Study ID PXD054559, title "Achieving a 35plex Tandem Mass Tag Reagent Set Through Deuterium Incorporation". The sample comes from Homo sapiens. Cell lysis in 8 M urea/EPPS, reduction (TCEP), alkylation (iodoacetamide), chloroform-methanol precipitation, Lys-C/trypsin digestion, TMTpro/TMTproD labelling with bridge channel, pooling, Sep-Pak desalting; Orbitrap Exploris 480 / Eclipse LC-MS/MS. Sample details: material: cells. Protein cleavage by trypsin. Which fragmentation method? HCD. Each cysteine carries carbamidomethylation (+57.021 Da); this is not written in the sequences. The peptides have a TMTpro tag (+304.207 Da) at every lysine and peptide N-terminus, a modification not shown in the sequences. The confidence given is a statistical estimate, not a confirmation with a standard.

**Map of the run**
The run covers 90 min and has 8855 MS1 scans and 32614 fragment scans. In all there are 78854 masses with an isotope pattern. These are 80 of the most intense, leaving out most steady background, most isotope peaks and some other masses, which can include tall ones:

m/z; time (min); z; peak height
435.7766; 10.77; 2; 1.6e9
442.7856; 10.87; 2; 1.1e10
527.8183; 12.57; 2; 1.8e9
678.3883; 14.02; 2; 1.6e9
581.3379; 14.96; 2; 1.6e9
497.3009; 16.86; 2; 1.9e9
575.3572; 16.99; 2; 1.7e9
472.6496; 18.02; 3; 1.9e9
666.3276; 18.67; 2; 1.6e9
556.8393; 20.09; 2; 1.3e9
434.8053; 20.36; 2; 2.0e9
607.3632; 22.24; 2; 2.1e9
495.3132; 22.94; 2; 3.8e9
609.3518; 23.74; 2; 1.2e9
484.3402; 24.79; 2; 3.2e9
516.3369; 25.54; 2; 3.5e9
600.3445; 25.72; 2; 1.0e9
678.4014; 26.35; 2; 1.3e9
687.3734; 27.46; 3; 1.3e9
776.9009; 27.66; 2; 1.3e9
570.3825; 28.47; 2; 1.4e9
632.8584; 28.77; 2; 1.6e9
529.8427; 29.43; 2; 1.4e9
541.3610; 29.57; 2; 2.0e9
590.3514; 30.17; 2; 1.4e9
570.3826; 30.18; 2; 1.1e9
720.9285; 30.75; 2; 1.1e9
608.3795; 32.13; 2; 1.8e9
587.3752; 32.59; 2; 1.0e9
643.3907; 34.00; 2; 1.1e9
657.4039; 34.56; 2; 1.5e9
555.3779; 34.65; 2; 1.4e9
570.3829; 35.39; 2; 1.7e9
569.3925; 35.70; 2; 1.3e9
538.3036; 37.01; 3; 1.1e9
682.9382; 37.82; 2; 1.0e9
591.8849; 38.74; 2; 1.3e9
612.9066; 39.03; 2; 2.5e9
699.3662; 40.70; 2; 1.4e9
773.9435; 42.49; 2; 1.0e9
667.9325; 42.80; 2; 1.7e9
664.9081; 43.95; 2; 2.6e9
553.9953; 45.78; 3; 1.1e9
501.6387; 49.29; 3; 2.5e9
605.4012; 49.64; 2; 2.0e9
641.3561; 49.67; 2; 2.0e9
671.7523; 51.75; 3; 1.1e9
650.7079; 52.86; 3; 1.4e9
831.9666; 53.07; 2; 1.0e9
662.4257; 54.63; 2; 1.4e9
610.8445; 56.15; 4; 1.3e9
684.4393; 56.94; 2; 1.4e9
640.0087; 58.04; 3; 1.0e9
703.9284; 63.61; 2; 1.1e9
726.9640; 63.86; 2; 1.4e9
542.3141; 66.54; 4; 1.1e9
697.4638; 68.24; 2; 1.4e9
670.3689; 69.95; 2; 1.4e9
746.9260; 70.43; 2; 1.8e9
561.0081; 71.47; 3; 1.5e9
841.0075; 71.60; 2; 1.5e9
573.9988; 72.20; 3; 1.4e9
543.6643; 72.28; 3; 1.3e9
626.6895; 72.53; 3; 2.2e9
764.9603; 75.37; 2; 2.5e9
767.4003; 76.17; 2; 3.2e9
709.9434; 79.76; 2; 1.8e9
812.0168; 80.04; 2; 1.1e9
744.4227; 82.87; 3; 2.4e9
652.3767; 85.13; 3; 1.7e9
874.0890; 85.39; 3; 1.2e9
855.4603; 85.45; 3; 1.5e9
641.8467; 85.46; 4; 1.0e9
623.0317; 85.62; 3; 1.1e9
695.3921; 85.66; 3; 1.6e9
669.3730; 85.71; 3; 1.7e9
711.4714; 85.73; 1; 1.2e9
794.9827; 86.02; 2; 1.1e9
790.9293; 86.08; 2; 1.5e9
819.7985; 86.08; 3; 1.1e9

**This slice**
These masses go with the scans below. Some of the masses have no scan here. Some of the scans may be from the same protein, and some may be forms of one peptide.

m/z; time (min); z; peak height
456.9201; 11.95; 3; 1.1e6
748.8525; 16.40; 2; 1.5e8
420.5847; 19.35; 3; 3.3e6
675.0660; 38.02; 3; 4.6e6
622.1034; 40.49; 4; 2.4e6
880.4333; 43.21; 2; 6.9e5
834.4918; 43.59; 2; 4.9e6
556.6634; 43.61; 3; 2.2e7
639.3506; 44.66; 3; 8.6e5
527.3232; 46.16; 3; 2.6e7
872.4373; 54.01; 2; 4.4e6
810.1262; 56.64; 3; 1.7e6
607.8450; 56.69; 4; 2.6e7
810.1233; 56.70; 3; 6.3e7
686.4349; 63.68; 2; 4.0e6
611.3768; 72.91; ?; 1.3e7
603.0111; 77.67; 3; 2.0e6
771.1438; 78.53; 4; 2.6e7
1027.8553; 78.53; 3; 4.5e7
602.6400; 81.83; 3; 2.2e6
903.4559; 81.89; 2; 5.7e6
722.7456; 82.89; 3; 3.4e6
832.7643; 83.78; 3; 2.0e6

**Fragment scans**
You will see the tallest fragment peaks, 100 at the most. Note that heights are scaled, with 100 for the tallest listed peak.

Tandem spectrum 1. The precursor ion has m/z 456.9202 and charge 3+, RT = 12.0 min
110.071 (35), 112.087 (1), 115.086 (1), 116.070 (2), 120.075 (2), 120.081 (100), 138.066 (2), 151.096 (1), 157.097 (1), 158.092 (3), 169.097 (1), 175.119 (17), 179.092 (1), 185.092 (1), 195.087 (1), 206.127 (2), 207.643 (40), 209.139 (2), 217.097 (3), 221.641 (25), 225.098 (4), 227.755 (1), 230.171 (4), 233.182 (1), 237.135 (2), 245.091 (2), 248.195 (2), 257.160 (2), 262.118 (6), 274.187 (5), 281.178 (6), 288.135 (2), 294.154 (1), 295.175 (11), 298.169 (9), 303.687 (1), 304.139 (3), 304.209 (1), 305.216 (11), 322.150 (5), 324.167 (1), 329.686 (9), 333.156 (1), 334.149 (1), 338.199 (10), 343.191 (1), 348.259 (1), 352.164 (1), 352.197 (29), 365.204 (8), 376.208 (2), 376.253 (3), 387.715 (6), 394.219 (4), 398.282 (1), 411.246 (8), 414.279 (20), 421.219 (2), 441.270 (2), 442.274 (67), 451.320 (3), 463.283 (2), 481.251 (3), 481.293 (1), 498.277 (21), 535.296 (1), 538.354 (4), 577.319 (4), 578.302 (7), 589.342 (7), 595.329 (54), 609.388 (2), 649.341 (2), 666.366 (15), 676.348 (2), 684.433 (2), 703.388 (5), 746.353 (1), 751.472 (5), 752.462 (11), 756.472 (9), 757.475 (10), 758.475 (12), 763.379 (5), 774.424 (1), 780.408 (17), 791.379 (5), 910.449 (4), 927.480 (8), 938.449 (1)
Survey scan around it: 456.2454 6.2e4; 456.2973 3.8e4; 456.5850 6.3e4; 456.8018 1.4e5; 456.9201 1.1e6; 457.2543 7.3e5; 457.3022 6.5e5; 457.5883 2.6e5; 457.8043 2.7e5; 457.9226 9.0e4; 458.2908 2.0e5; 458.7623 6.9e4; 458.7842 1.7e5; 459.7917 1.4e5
Ranked matches:
1. HFNAPSHVR	0.99
From: Ribosomal protein uL24-like (RPL26L1, Q9UNX3)
Peak annotations: y1 175.119, y2 274.187, y3 411.246, y3^2 206.127, y4 498.277, y5 595.329, y5^2 298.169, y6 666.366, y7 780.408, y8 927.480, b1 442.274, b1^2 221.641, b2 589.342, b2^2 295.175, b3 703.388, b3^2 352.197, b4 774.424, b4^2 387.715, y1-17 158.092, y2-17 257.160, y3-17 394.219, y4-17 481.251, y5-18 577.319, y5-17 578.302, y6-17 649.341, y7-17 763.379, y8-17 910.449, b3-18^2 343.191, a1 414.279, PS-28 internal 157.097, AP internal 169.097, PS internal 185.092, HV-28 internal 209.139, SH internal 225.098, HV internal 237.135, FN internal 262.118, PSH-18 internal 304.139, PSH internal 322.150, SHV internal 324.167, FNA internal 333.156, PSHV internal 421.219, Imm-H 110.071, Imm-R-17 112.087, Imm-F 120.081, whole tag 305.216

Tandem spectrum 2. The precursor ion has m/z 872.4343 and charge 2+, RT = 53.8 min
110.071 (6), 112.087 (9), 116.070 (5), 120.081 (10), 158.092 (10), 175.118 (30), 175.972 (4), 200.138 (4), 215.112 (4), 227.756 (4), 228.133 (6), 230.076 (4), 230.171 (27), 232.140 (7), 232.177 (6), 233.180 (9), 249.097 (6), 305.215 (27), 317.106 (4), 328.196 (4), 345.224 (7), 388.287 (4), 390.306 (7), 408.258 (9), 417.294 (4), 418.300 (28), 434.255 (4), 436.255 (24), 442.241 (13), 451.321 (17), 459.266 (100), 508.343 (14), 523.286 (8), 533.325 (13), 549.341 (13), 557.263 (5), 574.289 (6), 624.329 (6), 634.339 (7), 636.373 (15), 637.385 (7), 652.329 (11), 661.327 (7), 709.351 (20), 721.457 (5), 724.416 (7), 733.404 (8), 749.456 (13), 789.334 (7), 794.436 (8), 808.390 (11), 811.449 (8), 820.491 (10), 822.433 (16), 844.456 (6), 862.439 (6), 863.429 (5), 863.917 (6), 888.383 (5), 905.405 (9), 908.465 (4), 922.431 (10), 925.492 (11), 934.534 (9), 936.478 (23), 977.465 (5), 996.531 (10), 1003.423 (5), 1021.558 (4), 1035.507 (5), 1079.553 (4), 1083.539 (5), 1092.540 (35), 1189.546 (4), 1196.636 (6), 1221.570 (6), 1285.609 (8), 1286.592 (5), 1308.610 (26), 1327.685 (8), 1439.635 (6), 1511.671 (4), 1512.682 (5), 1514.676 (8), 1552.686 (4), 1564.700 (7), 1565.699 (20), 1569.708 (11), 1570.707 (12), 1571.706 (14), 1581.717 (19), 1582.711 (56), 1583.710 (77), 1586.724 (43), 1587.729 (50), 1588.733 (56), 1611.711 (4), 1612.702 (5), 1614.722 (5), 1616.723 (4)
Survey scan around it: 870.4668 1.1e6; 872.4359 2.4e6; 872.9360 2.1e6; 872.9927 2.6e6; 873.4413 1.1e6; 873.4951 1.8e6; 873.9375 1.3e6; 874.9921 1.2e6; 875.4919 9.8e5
Ranked matches:
1. MSEGINFSDNLGR	0.99
From: ATP-dependent DNA helicase DDX11 (DDX11, Q96FC9) (or a close relative)
Peak annotations: y1 175.118, y2 232.140, y3 345.224, y4 459.266, y5 574.289, y6 661.327, y7 808.390, y8 922.431, y9 1035.507, y10 1092.540, y11 1221.570, y12 1308.610, b1 436.255, b2 523.286, b3 652.329, b4 709.351, b5 822.433, b6 936.478, b7 1083.539, b9 1285.609, y1-17 158.092, y2-17 215.112, y3-17 328.196, y4-17 442.241, y5-17 557.263, y8-17 905.405, a1 408.258, a3 624.329, a5 794.436, precursor-18^2 863.429, precursor-17^2 863.917, SDN internal 317.106, Imm-R-17 112.087, Imm-F 120.081, whole tag 305.215

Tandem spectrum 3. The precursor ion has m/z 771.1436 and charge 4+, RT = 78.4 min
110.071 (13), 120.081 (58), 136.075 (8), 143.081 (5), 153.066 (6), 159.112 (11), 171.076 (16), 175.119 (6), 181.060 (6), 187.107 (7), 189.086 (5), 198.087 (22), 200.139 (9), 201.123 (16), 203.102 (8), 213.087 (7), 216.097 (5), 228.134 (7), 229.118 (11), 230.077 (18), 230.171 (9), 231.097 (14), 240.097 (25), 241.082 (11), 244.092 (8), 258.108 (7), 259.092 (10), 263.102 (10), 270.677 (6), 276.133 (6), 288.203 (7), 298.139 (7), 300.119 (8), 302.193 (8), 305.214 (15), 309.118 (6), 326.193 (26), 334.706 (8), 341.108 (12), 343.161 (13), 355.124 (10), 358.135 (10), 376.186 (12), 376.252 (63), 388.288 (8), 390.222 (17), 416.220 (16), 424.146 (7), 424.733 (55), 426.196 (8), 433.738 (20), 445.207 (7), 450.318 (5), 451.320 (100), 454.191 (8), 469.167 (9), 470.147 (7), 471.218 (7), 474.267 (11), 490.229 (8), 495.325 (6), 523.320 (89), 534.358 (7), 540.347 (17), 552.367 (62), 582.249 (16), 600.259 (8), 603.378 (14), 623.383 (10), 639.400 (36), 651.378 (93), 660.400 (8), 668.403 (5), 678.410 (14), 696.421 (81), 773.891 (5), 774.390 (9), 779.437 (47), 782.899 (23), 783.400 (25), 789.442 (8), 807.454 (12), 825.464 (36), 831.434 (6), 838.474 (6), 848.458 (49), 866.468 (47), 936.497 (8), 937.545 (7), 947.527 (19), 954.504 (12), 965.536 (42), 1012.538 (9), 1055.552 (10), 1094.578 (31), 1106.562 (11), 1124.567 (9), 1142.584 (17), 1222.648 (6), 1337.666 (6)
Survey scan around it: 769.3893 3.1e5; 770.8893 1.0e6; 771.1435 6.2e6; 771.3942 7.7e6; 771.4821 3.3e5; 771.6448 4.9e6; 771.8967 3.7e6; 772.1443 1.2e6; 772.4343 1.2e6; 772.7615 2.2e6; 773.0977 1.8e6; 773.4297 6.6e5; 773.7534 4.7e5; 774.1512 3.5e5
Ranked matches:
1. AFQQSVEQDNLFDISTEEGSTK	0.99
From: Protein RRP5 homolog (PDCD11, Q14690)
Peak annotations: y1 451.320, y2 552.367, y3 639.400, y4 696.421, y5 825.464, y6 954.504, y7 1055.552, y8 1142.584, b1 376.252, b2 523.320, b3 651.378, b4 779.437, b5 866.468, b6 965.536, b7 1094.578, b8 1222.648, b9 1337.666, y2-18 534.358, y4-18 678.410, y5-18 807.454, y6-18 936.497, y8-18 1124.567, b5-18 848.458, b6-18 947.527, a2 495.325, a3 623.383, a5 838.474, a6 937.545, SV-28 internal 159.112, ST-18 internal 171.076, SV internal 187.107, ST internal 189.086, QS-18 internal 198.087, NL-28 internal 200.139, IS internal 201.123, TE-28 internal 203.102, TE-18 internal 213.087, QS internal 216.097, NL internal 228.134, VE internal 229.118, DN internal 230.077, TE internal 231.097, EQ-18 internal 240.097, EE-18 internal 241.082, QD internal 244.092, EQ internal 258.108, EE internal 259.092, FD internal 263.102, FQ internal 276.133, DNL internal 343.161, QDN internal 358.135, LFD internal 376.186, QDNL internal 471.218, DNLF internal 490.229, Imm-F 120.081, whole tag 305.214

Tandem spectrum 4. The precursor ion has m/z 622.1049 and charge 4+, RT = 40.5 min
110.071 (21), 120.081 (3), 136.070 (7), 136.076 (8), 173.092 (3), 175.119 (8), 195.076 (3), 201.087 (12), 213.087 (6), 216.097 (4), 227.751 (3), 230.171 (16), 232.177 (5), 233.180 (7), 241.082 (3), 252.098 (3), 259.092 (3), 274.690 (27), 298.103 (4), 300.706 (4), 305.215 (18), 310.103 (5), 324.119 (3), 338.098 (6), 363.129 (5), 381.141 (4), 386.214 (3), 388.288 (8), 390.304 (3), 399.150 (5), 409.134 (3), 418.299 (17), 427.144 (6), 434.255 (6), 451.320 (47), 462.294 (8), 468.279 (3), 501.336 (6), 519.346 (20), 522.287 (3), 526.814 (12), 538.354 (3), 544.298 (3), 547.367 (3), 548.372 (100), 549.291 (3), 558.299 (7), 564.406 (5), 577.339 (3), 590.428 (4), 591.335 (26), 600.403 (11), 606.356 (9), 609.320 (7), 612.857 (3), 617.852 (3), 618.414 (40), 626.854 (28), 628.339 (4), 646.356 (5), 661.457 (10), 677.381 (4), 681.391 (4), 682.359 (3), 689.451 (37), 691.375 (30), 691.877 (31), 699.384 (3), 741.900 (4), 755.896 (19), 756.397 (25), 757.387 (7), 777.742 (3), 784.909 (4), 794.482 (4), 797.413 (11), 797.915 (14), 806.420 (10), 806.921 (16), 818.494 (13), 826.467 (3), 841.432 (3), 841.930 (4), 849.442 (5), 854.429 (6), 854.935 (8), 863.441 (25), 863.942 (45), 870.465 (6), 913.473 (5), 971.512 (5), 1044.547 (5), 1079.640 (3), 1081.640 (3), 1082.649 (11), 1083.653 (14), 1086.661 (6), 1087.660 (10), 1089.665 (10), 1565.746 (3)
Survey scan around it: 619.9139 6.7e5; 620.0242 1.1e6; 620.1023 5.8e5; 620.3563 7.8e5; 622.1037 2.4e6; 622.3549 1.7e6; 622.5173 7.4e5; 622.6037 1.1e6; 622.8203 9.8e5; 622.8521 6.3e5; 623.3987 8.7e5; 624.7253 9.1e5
Ranked matches:
1. EGKEEAEETNVLPK	0.99
From: Protein RRP5 homolog (PDCD11, Q14690)
Peak annotations: y1 451.320, y2 548.372, y2^2 274.690, y3 661.457, b1 434.255, b3^2 462.294, b4^2 526.814, b5^2 591.335, b6^2 626.854, b7^2 691.375, b8^2 755.896, b9^2 806.420, b10^2 863.441, b9-18^2 797.413, b10-18^2 854.429, b10-17^2 854.935, precursor-17^4 617.852, whole tag 305.215, b7^2 M+1 691.877, b8^2 M+1 756.397, b9-18^2 M+1 797.915, b9^2 M+1 806.921, b10^2 M+1 863.942

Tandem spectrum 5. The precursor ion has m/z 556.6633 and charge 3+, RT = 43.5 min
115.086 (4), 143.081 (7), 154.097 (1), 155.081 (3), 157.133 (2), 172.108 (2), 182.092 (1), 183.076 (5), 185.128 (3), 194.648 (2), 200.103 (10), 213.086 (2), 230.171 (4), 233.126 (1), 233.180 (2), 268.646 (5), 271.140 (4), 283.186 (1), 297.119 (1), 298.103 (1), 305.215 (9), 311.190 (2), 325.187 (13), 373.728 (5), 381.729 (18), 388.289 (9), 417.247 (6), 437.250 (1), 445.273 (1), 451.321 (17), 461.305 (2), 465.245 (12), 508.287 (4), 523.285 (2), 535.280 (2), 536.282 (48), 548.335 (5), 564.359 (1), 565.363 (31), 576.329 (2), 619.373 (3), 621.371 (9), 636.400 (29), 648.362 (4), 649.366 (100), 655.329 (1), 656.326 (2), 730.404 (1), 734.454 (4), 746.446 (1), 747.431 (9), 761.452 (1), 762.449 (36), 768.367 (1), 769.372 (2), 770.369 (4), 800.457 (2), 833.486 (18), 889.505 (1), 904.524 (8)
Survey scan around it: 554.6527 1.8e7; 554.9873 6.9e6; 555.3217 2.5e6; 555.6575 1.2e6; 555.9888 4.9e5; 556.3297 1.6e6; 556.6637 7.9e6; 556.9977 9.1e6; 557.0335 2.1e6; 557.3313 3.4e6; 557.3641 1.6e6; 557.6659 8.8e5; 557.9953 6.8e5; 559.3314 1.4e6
Ranked matches:
1. CALLAAQANK	0.99
From: Rabankyrin-5 (ANKFY1, Q9P2R3)
Peak annotations: y1 451.321, y2 565.363, y2^2 283.186, y3 636.400, b1 465.245, b2 536.282, b3 649.366, b4 762.449, b5 833.486, b6 904.524, y2-17 548.335, y3-17 619.373, y4-18 746.446, y4-17 747.431, y6-17 889.505, a1 437.250, a2 508.287, a3 621.371, a4 734.454, AA-28 internal 115.086, AA internal 143.081, AL-28 internal 157.133, AQ-28 internal 172.108, AL internal 185.128, AQ internal 200.103, AAQ internal 271.140, whole tag 305.215

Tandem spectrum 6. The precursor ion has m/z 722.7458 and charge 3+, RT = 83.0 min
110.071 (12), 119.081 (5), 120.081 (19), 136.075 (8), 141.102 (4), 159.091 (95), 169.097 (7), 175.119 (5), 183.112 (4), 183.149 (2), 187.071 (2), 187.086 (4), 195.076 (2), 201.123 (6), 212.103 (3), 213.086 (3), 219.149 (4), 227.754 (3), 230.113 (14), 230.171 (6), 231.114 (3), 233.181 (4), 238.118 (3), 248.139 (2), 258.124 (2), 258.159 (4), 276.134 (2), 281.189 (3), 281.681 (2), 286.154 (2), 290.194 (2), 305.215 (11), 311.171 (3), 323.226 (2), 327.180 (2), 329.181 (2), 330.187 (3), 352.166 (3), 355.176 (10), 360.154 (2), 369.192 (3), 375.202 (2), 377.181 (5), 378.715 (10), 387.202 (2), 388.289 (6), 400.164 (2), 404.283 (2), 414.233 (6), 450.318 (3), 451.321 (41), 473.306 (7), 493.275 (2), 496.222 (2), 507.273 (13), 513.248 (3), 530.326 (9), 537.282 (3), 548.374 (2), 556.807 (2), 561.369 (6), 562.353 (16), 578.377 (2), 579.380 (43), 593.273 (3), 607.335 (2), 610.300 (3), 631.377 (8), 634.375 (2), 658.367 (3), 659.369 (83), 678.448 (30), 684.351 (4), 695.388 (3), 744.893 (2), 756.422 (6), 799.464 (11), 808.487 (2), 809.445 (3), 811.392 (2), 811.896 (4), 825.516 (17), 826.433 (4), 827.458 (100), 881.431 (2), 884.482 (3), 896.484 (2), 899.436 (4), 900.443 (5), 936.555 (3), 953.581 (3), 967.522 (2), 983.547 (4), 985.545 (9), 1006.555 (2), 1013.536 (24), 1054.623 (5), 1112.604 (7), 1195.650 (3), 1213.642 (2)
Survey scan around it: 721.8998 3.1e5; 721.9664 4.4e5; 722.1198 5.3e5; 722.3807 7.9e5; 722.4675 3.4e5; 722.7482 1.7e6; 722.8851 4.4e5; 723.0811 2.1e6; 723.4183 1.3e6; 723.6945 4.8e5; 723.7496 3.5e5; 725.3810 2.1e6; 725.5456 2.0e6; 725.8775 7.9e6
Ranked matches:
1. PAGEPAWVTQFVQK	0.99
From: ATP-dependent DNA helicase DDX11 (DDX11, Q96FC9) (or a close relative)
Peak annotations: y1 451.321, y2 579.380, y2^2 290.194, y3 678.448, y4 825.516, y5 953.581, y6 1054.623, b2 473.306, b3 530.326, b4 659.369, b5 756.422, b6 827.458, b7 1013.536, b8 1112.604, y2-18 561.369, y2-17 562.353, y2-17^2 281.681, y4-17 808.487, y5-17 936.555, b6-18 809.445, b9-18 1195.650, a4 631.377, a6 799.464, a7 985.545, PA-28 internal 141.102, PA internal 169.097, VT-18 internal 183.112, GE internal 187.071, VT internal 201.123, TQ-18 internal 212.103, TQ internal 230.113, QF-28 internal 248.139, AW internal 258.124, WV-28 internal 258.159, QF internal 276.134, WV internal 286.154, VTQ-18 internal 311.171, VTQ internal 329.181, PAW internal 355.176, WVT-18 internal 369.192, QFV internal 375.202, TQF internal 377.181, WVT internal 387.202, Imm-F 120.081, Imm-W 159.091, whole tag 305.215

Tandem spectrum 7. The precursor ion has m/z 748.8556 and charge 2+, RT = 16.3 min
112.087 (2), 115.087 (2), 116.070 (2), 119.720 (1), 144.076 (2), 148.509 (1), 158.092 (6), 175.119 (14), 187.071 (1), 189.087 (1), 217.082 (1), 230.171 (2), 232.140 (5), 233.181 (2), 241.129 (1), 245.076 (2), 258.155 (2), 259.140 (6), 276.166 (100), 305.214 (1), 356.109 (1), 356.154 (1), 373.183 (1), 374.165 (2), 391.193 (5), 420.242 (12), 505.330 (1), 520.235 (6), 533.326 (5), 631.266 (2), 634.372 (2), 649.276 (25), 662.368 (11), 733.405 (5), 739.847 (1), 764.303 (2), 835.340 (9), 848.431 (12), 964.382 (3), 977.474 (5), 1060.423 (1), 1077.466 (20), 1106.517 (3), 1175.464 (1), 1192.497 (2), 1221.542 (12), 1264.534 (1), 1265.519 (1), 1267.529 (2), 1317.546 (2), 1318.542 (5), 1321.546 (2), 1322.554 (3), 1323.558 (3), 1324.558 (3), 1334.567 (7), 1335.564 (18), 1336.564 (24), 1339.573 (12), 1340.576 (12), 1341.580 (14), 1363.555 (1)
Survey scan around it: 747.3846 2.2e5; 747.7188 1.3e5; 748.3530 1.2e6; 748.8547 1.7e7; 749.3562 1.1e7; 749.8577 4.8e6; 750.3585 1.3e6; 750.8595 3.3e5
Ranked matches:
1. DLEADEEDTR	0.99
From: Eukaryotic translation initiation factor 2 subunit 2 (EIF2S2, P20042)
Peak annotations: y1 175.119, y2 276.166, y3 391.193, y4 520.235, y5 649.276, y6 764.303, y7 835.340, y8 964.382, y9 1077.466, b1 420.242, b2 533.326, b3 662.368, b4 733.405, b5 848.431, b6 977.474, b7 1106.517, b8 1221.542, y1-17 158.092, y2-18 258.155, y2-17 259.140, y3-18 373.183, y3-17 374.165, y5-18 631.266, a2 505.330, a3 634.372, precursor-18^2 739.847, AD internal 187.071, DT-28 internal 189.087, DT internal 217.082, DE internal 245.076, Imm-R-17 112.087, whole tag 305.214

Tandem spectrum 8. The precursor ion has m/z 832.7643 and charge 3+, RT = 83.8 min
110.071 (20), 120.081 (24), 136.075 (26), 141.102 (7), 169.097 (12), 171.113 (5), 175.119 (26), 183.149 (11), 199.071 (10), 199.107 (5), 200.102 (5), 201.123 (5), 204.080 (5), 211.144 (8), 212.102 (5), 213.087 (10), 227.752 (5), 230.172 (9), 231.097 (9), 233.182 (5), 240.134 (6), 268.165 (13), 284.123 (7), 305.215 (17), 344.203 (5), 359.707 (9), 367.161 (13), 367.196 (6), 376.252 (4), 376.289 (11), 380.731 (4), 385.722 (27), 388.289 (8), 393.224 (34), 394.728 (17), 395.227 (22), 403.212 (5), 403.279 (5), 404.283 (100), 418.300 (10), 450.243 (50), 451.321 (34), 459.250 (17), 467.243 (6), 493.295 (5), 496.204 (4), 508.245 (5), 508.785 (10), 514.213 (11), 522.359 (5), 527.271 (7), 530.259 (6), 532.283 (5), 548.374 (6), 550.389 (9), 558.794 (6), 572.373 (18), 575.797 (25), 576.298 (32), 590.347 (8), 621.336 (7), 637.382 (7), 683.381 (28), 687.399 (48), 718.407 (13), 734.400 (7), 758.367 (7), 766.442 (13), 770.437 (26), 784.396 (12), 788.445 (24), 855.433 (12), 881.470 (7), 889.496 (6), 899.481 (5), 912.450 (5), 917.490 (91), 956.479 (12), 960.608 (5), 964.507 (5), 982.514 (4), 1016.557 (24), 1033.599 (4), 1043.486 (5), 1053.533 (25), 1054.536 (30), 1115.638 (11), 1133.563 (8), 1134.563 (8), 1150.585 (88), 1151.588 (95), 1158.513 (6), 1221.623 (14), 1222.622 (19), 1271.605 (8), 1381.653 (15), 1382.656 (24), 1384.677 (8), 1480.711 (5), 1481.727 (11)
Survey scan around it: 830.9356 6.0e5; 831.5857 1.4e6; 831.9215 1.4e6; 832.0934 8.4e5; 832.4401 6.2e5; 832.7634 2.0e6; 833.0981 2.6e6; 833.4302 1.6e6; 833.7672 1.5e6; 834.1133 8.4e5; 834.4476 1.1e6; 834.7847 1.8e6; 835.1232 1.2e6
Ranked matches:
1. VPADTEVVCAPPTAYIDFAR	0.99
From: Triosephosphate isomerase (TPI1, P60174)
Peak annotations: y1 175.119, y3 393.224, y4 508.245, y5 621.336, y6 784.396, y7 855.433, y8 956.479, y9 1053.533, y9^2 527.271, y10 1150.585, y10^2 575.797, y11 1221.623, y12 1381.653, y13 1480.711, b1 404.283, b3 572.373, b4 687.399, b5 788.445, b6 917.490, b7 1016.557, y10-17 1133.563, b5-18 770.437, b6-18 899.481, a1 376.289, a6 889.496, PA-28 internal 141.102, PA internal 169.097, PT-28 internal 171.113, PT internal 199.107, TE-18 internal 213.087, TE internal 231.097, PAD internal 284.123, APPT internal 367.196, PADTE internal 514.213, PPTAY internal 530.259, Imm-F 120.081, Imm-Y 136.075, whole tag 305.215, y10^2 M+1 576.298, y9 M+1 1054.536, y10-17 M+1 1134.563, y10 M+1 1151.588, y11 M+1 1222.622, y12 M+1 1382.656

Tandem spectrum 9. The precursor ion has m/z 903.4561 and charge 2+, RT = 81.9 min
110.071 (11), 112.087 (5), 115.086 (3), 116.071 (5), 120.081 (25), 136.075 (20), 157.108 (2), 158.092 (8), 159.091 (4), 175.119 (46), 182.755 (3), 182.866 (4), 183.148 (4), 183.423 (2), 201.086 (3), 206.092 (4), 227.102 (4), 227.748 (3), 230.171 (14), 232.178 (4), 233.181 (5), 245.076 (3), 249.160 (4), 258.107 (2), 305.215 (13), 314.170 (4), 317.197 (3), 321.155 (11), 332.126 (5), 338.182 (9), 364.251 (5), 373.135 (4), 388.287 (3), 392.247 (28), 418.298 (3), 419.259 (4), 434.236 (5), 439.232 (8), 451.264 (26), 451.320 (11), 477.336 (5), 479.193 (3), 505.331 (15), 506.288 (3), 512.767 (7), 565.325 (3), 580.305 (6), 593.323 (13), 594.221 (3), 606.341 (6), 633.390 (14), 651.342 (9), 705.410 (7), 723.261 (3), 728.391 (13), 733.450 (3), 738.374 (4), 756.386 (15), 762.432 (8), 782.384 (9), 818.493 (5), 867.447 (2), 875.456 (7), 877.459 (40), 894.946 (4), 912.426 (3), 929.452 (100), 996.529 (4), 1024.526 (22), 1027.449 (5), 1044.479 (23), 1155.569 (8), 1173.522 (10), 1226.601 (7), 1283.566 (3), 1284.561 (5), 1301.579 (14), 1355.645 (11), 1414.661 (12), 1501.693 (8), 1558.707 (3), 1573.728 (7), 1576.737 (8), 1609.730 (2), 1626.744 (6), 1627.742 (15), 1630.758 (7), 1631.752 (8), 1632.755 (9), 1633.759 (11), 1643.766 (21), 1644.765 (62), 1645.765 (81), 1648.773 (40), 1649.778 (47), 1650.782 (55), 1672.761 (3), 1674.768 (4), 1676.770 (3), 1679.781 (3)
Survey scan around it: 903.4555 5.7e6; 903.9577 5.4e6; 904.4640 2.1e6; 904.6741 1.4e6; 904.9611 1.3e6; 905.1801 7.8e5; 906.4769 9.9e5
Ranked matches:
1. SIQEDFMAELYR	0.99
From: ATP-dependent DNA helicase DDX11 (DDX11, Q96FC9) (or a close relative)
Peak annotations: y1 175.119, y2 338.182, y3 451.264, y4 580.305, y5 651.342, y6 782.384, y7 929.452, y8 1044.479, y9 1173.522, y10 1301.579, y11 1414.661, b1 392.247, b2 505.331, b3 633.390, b4 762.432, b5 877.459, b6 1024.526, b7 1155.569, b8 1226.601, b9 1355.645, y1-18 157.108, y1-17 158.092, y2-17 321.155, y3-17 434.236, y7-17 912.426, y8-17 1027.449, y10-18 1283.566, y10-17 1284.561, a1 364.251, a2 477.336, a6 996.529, precursor-17^2 894.946, AE internal 201.086, ED internal 245.076, QE internal 258.107, AEL internal 314.170, MAE internal 332.126, QED internal 373.135, FMAE internal 479.193, Imm-R-17 112.087, Imm-F 120.081, Imm-Y 136.075, whole tag 305.215

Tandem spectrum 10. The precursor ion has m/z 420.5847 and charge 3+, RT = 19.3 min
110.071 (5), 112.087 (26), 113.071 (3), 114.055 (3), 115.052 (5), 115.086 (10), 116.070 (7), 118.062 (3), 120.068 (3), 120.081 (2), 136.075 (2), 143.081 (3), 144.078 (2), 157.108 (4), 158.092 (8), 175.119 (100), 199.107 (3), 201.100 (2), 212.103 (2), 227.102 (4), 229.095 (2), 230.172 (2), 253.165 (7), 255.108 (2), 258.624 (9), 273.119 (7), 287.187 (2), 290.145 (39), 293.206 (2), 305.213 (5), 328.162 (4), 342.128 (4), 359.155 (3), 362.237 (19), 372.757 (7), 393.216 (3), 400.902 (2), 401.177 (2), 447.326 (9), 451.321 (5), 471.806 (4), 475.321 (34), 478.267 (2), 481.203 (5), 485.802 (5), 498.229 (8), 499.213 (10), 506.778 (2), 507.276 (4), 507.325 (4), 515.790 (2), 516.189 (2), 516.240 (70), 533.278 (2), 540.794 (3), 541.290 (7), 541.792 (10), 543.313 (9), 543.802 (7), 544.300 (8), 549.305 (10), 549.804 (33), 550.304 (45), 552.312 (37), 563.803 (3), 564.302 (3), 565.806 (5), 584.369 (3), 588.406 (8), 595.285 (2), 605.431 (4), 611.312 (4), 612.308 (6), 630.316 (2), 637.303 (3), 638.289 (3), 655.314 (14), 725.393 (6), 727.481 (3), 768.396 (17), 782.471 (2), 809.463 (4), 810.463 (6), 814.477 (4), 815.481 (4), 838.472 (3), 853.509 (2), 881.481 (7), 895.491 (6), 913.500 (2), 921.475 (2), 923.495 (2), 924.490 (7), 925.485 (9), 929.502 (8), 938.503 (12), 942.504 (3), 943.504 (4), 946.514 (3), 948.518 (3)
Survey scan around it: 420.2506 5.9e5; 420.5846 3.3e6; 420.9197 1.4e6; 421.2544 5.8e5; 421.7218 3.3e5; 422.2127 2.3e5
Ranked matches:
1. GLLRPEDR	0.99
From: TBC1 domain family member 20 (TBC1D20, Q96BZ9)
Peak annotations: y1 175.119, y2 290.145, y4 516.240, y4^2 258.624, y6^2 393.216, b1 362.237, b2 475.321, b3 588.406, b4^2 372.757, b6^2 485.802, b7^2 543.313, y1-18 157.108, y1-17 158.092, y2-17 273.119, y3-18 401.177, y4-18 498.229, y4-17 499.213, y5-17 655.314, y5-17^2 328.162, y6-17 768.396, y7-17 881.481, b4-17 727.481, a2 447.326, PE-28 internal 199.107, PE internal 227.102, PED internal 342.128, Imm-R-17 112.087, whole tag 305.213

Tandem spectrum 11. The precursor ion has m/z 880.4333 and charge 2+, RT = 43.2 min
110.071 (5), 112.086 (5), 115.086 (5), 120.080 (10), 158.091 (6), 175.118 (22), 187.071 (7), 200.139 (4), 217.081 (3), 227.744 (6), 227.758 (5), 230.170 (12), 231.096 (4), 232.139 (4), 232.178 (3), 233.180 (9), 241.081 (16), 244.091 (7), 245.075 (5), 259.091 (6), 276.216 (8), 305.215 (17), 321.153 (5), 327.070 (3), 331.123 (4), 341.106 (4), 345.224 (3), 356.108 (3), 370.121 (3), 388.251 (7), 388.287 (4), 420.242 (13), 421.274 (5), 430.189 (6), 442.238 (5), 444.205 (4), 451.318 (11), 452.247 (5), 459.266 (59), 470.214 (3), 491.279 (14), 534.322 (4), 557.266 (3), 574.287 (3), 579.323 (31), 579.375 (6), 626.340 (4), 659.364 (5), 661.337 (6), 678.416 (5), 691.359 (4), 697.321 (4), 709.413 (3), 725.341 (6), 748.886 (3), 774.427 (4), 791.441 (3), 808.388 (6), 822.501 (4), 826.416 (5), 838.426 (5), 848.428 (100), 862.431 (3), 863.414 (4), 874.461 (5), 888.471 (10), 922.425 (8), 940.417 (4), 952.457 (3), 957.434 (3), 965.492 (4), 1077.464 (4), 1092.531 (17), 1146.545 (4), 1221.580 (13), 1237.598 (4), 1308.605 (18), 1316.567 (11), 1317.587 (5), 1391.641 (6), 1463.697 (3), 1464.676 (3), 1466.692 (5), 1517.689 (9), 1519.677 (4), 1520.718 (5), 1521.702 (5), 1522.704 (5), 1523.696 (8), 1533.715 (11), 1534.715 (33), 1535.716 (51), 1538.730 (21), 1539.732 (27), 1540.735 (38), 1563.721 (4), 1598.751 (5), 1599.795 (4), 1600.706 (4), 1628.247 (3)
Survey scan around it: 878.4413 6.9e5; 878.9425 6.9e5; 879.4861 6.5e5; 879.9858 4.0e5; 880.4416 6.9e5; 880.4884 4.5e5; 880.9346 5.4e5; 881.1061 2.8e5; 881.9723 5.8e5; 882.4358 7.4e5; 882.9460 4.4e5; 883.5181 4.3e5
Against scan 2, this peptide measures about 16.00 Da heavier. Recurring here: scan 2's y3, y4, y5, y7, y8, y10, y11 and y12. Shifted by that mass: scan 2's b1 to 452.247, b4 to 725.341, b5 to 838.426, b6 to 952.457.
Ranked matches:
1. M(ox)SEGINFSDNLGR	0.99
From: ATP-dependent DNA helicase DDX11 (DDX11, Q96FC9) (or a close relative)
Peak annotations: y1 175.118, y2 232.139, y3 345.224, y4 459.266, y5 574.287, y7 808.388, y8 922.425, y10 1092.531, y11 1221.580, y12 1308.605, b1 452.247, b4 725.341, b5 838.426, b6 952.457, y1-17 158.091, y4-17 442.238, y5-17 557.266, b5-64 774.427, b6-64 888.471, b9-64 1237.598, precursor-64^2 848.428, SDNL internal 430.189, Imm-R-17 112.086, Imm-F 120.080, whole tag 305.215

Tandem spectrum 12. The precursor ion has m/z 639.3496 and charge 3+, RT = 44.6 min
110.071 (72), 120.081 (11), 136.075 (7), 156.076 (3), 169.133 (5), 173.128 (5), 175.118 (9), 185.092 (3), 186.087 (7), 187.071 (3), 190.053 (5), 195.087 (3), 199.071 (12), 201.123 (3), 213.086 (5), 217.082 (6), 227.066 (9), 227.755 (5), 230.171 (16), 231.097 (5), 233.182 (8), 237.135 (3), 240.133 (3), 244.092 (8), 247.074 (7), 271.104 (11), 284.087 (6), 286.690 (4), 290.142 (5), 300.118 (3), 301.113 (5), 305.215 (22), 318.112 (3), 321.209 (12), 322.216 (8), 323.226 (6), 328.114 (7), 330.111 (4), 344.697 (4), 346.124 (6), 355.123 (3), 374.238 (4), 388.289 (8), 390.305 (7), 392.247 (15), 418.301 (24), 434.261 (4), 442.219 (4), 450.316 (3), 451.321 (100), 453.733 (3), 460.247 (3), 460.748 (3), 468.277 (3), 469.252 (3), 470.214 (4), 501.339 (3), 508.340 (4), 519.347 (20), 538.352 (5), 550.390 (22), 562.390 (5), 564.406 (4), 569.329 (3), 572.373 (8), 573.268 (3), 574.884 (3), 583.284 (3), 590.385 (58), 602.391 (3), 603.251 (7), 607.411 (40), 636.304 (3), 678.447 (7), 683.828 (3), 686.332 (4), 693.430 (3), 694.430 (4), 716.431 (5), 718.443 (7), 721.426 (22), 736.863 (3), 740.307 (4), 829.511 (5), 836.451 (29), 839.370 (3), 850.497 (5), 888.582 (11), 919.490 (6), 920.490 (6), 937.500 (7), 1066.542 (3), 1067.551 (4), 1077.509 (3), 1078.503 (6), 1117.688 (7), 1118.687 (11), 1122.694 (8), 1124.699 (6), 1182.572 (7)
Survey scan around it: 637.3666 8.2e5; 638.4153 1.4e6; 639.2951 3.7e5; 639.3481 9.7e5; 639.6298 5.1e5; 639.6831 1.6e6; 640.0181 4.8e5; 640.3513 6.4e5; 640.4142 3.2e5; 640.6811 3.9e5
Ranked matches:
1. ITAMDTEDQGVK	0.99
From: Ran-binding protein 3 (RANBP3, Q9H6Z4)
Peak annotations: y1 451.321, y2 550.390, y3 607.411, y5 850.497, b1 418.301, b2 519.347, b3 590.385, b4 721.426, b5 836.451, b6 937.500, b7 1066.542, y4-17 718.443, b2-18 501.339, b3-18 572.373, b6-18 919.490, a1 390.305, a3 562.390, a4 693.430, QG internal 186.087, DT-18 internal 199.071, TE-18 internal 213.086, DT internal 217.082, TE internal 231.097, DQ internal 244.092, MD internal 247.074, DQG internal 301.113, AMD internal 318.112, DTE-18 internal 328.114, DTE internal 346.124, whole tag 305.215, b6-18 M+1 920.490, b7 M+1 1067.551

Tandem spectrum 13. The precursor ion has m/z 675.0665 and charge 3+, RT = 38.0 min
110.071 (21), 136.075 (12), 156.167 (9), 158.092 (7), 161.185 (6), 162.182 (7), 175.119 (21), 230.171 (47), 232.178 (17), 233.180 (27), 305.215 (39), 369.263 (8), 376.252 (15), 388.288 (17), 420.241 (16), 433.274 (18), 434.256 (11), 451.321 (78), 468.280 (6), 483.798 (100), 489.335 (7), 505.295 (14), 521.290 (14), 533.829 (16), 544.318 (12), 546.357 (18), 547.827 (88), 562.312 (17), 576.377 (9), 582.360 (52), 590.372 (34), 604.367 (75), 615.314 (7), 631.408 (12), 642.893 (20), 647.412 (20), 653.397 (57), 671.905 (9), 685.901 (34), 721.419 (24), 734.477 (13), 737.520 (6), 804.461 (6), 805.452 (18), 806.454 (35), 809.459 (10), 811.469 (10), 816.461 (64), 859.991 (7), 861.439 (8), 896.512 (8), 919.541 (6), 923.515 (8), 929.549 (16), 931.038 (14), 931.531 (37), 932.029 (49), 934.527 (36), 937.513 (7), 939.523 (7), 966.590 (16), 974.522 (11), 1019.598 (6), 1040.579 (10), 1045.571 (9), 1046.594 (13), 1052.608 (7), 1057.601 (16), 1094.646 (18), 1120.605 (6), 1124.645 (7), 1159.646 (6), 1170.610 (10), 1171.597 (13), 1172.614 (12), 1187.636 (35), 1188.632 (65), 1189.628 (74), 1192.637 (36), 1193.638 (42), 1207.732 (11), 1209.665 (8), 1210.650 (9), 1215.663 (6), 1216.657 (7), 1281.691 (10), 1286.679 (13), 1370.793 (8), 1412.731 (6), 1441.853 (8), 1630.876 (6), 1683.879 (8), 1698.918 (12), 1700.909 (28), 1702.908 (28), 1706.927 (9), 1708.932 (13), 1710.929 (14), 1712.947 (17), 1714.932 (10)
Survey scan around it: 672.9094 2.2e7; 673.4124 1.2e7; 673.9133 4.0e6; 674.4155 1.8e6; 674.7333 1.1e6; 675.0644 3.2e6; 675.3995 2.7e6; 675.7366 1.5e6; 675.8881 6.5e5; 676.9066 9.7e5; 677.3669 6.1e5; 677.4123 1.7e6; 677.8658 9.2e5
Ranked matches:
1. KNDQIYAMK	0.99
From: Protein kinase C zeta type (PRKCZ, Q05513)
Peak annotations: y1 451.321, y2 582.360, y3 653.397, y4 816.461, y5 929.549, y6 1057.601, y8 1286.679, b1 737.520, b1^2 369.263, b3 966.590, b3^2 483.798, b4 1094.646, b4^2 547.827, b5 1207.732, b5^2 604.367, b6 1370.793, b6^2 685.901, b7^2 721.419, y6-17 1040.579, Imm-Y 136.075, whole tag 305.215

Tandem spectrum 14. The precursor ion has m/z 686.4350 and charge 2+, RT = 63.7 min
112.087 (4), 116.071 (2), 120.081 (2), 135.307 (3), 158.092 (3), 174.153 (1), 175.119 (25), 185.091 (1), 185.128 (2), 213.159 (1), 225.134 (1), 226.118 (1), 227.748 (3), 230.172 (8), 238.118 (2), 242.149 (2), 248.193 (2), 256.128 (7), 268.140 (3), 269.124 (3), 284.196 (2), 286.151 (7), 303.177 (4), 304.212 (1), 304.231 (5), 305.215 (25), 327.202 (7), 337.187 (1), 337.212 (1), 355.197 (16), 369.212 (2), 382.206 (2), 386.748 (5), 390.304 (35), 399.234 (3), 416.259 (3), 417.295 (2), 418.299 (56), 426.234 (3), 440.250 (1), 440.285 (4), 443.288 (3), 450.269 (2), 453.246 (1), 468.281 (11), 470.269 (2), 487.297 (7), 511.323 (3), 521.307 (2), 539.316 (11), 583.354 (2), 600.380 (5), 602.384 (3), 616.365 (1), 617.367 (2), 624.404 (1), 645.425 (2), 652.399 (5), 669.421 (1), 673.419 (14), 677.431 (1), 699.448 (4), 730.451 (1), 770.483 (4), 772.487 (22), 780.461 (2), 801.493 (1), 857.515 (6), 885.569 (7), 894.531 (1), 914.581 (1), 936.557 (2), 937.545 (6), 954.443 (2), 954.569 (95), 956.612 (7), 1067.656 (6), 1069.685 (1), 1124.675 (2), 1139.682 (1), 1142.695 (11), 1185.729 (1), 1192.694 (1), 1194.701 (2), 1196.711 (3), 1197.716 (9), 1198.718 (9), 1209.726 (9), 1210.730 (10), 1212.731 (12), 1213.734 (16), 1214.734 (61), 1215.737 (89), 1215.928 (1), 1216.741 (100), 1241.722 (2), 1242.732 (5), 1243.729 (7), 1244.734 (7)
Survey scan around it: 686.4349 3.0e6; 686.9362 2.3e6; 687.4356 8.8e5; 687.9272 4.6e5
Ranked matches:
1. LPSAVIALQR	0.99
From: IQ calmodulin-binding motif-containing protein 1 (IQCB1, Q15051)
Peak annotations: y1 175.119, y2 303.177, y3 416.259, y4 487.297, y5 600.380, y6 699.448, y7 770.483, y8 857.515, y9 954.569, b1 418.299, b3 602.384, b4 673.419, b5 772.487, b6 885.569, b7 956.612, b8 1069.685, y1-17 158.092, y2-17 286.151, y3-17 399.234, y4-17 470.269, y5-17 583.354, y9-18 936.557, y9-17 937.545, a1 390.304, a4 645.425, precursor-18^2 677.431, PSA-18 internal 238.118, PSA internal 256.128, AVI internal 284.196, PSAV internal 355.197, PSAVI internal 468.281, PSAVIA internal 539.316, Imm-R-17 112.087, whole tag 305.215

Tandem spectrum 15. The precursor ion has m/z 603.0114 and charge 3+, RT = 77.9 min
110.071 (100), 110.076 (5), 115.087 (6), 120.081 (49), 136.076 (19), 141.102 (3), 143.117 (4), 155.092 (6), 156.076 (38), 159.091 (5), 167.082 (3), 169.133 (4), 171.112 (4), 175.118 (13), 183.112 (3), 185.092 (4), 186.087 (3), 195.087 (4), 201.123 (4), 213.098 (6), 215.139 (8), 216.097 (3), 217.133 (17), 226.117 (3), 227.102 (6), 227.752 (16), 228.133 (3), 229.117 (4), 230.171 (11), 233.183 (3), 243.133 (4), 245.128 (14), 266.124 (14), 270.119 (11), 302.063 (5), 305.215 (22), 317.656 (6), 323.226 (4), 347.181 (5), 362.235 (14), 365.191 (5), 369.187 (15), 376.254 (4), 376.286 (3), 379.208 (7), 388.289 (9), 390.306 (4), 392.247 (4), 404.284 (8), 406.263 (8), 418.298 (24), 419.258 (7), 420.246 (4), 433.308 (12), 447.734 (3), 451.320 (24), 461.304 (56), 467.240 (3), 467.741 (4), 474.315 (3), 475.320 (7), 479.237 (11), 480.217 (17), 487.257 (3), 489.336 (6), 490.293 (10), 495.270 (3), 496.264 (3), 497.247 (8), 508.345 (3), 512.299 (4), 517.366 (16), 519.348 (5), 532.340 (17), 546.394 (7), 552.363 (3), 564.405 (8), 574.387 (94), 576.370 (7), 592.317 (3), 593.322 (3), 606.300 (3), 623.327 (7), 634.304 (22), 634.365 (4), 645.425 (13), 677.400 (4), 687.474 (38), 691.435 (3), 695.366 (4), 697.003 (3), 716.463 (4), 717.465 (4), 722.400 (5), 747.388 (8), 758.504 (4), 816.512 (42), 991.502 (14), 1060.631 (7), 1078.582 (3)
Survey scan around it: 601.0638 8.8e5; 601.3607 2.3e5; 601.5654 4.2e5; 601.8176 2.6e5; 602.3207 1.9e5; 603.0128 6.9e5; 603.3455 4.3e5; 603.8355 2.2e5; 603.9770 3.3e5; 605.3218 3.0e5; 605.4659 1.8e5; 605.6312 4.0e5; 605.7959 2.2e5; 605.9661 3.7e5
Ranked matches:
1. GVLLEPFIHQVGGH	0.99
From: Inositol hexakisphosphate kinase 1 (IP6K1, Q92551)
Peak annotations: y1 156.076, y2 213.098, y3 270.119, y4 369.187, y5 497.247, y6 634.304, y6^2 317.656, y7 747.388, y8^2 447.734, y9 991.502, b1 362.235, b2 461.304, b3 574.387, b4 687.474, b5 816.512, b7 1060.631, y2-18 195.087, y5-17 480.217, a2 433.308, a3 546.394, LE-28 internal 215.139, PF-28 internal 217.133, EP internal 227.102, QV internal 228.133, LE internal 243.133, PF internal 245.128, HQ internal 266.124, HQV internal 365.191, IHQ internal 379.208, LEPF internal 487.257, PFIH internal 495.270, PFIHQ internal 623.327, PFIHQV internal 722.400, Imm-H 110.071, Imm-F 120.081, whole tag 305.215

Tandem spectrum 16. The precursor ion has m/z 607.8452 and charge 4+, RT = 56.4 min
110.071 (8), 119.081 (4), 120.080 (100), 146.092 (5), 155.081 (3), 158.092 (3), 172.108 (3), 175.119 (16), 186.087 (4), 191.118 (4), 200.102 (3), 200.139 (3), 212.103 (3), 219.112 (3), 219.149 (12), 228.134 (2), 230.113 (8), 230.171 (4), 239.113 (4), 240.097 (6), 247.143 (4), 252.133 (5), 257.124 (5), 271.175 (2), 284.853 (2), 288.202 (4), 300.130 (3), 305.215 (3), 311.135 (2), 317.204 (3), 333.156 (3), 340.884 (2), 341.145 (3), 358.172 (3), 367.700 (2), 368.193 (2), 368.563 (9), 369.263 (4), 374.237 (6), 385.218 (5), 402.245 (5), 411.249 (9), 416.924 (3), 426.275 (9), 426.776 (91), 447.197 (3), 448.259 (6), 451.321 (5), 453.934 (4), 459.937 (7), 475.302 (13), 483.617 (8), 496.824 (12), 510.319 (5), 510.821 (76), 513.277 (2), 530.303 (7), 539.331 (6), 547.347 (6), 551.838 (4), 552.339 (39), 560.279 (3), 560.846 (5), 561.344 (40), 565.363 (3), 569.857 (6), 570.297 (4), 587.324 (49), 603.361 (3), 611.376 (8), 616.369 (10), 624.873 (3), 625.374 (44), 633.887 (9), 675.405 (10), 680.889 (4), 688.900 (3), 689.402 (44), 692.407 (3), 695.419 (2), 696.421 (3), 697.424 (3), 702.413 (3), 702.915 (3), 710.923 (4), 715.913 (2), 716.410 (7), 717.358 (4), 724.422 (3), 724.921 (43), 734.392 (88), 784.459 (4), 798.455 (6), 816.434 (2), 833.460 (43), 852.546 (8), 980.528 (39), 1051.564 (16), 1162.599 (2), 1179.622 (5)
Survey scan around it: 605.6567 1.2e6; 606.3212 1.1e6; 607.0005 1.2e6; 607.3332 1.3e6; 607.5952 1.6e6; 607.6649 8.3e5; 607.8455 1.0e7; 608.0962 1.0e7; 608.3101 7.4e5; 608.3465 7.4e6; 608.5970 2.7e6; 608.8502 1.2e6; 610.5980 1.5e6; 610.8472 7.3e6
Ranked matches:
1. KDPATQQAFVFGQNLR	0.99
From: Ran-binding protein 3 (RANBP3, Q9H6Z4)
Peak annotations: y1 175.119, y2 288.202, y3 402.245, y4 530.303, y5 587.324, y6 734.392, y6^2 367.700, y7 833.460, y8 980.528, y9 1051.564, y10 1179.622, b1^2 369.263, b2 852.546, b2^2 426.776, b3^2 475.302, b4^2 510.821, b5^2 561.344, b6^2 625.374, b7^2 689.402, b8^2 724.921, b9^2 798.455, y1-17 158.092, y2-17 271.175, y3-17 385.218, y4-17 513.277, y5-17 570.297, y6-17 717.358, y7-17 816.434, y10-17 1162.599, b5-18^2 552.339, b6-18^2 616.369, b7-17^2 680.889, b8-18^2 715.913, b8-17^2 716.410, QA-28 internal 172.108, GQ internal 186.087, AF-28 internal 191.118, QA internal 200.102, NL-28 internal 200.139, TQ-18 internal 212.103, AF internal 219.112, FV-28 internal 219.149, NL internal 228.134, TQ internal 230.113, FV internal 247.143, QQ internal 257.124, GQN internal 300.130, FGQ internal 333.156, TQQ internal 358.172, FGQN internal 447.197, Imm-F 120.080, whole tag 305.215

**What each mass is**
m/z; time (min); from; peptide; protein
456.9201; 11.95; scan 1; HFNAPSHVR; RPL26L1
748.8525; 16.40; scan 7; DLEADEEDTR; EIF2S2
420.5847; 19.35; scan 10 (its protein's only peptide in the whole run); GLLRPEDR; TBC1D20 (rests on one peptide)
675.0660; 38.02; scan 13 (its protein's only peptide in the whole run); KNDQIYAMK; PRKCZ (rests on one peptide)
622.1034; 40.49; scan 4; EGKEEAEETNVLPK; PDCD11
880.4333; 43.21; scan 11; M(ox)SEGINFSDNLGR; DDX11 (or a close relative)
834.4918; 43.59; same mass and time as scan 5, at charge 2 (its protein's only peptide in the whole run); CALLAAQANK; ANKFY1 (rests on one peptide)
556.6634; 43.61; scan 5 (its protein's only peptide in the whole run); CALLAAQANK; ANKFY1 (rests on one peptide)
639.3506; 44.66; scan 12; ITAMDTEDQGVK; RANBP3
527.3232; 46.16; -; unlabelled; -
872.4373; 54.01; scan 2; MSEGINFSDNLGR; DDX11 (or a close relative)
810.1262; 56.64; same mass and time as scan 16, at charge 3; KDPATQQAFVFGQNLR; RANBP3
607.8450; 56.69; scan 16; KDPATQQAFVFGQNLR; RANBP3
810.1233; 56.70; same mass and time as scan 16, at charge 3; KDPATQQAFVFGQNLR; RANBP3
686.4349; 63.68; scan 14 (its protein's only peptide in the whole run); LPSAVIALQR; IQCB1 (rests on one peptide)
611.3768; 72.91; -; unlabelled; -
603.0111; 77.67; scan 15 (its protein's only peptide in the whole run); GVLLEPFIHQVGGH; IP6K1 (rests on one peptide)
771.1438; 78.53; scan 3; AFQQSVEQDNLFDISTEEGSTK; PDCD11
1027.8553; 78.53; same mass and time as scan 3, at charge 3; AFQQSVEQDNLFDISTEEGSTK; PDCD11
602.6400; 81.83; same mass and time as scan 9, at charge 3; SIQEDFMAELYR; DDX11 (or a close relative)
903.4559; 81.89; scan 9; SIQEDFMAELYR; DDX11 (or a close relative)
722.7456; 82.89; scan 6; PAGEPAWVTQFVQK; DDX11 (or a close relative)
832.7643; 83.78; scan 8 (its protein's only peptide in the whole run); VPADTEVVCAPPTAYIDFAR; TPI1 (rests on one peptide)

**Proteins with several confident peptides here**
- Scans 2, 6, 9 and 11: 3 peptides of ATP-dependent DNA helicase DDX11 (DDX11, Q96FC9). These scans cover residues 21-32, 107-120 and 779-791 of its 970 residues. Each could also come from a close relative.
- Scans 3 and 4: 2 peptides of Protein RRP5 homolog (PDCD11, Q14690). These scans cover residues 22-43 and 1506-1519 of its 1871 residues.
- Scans 12 and 16: 2 peptides of Ran-binding protein 3 (RANBP3, Q9H6Z4). These scans cover residues 252-267 and 475-486 of its 567 residues.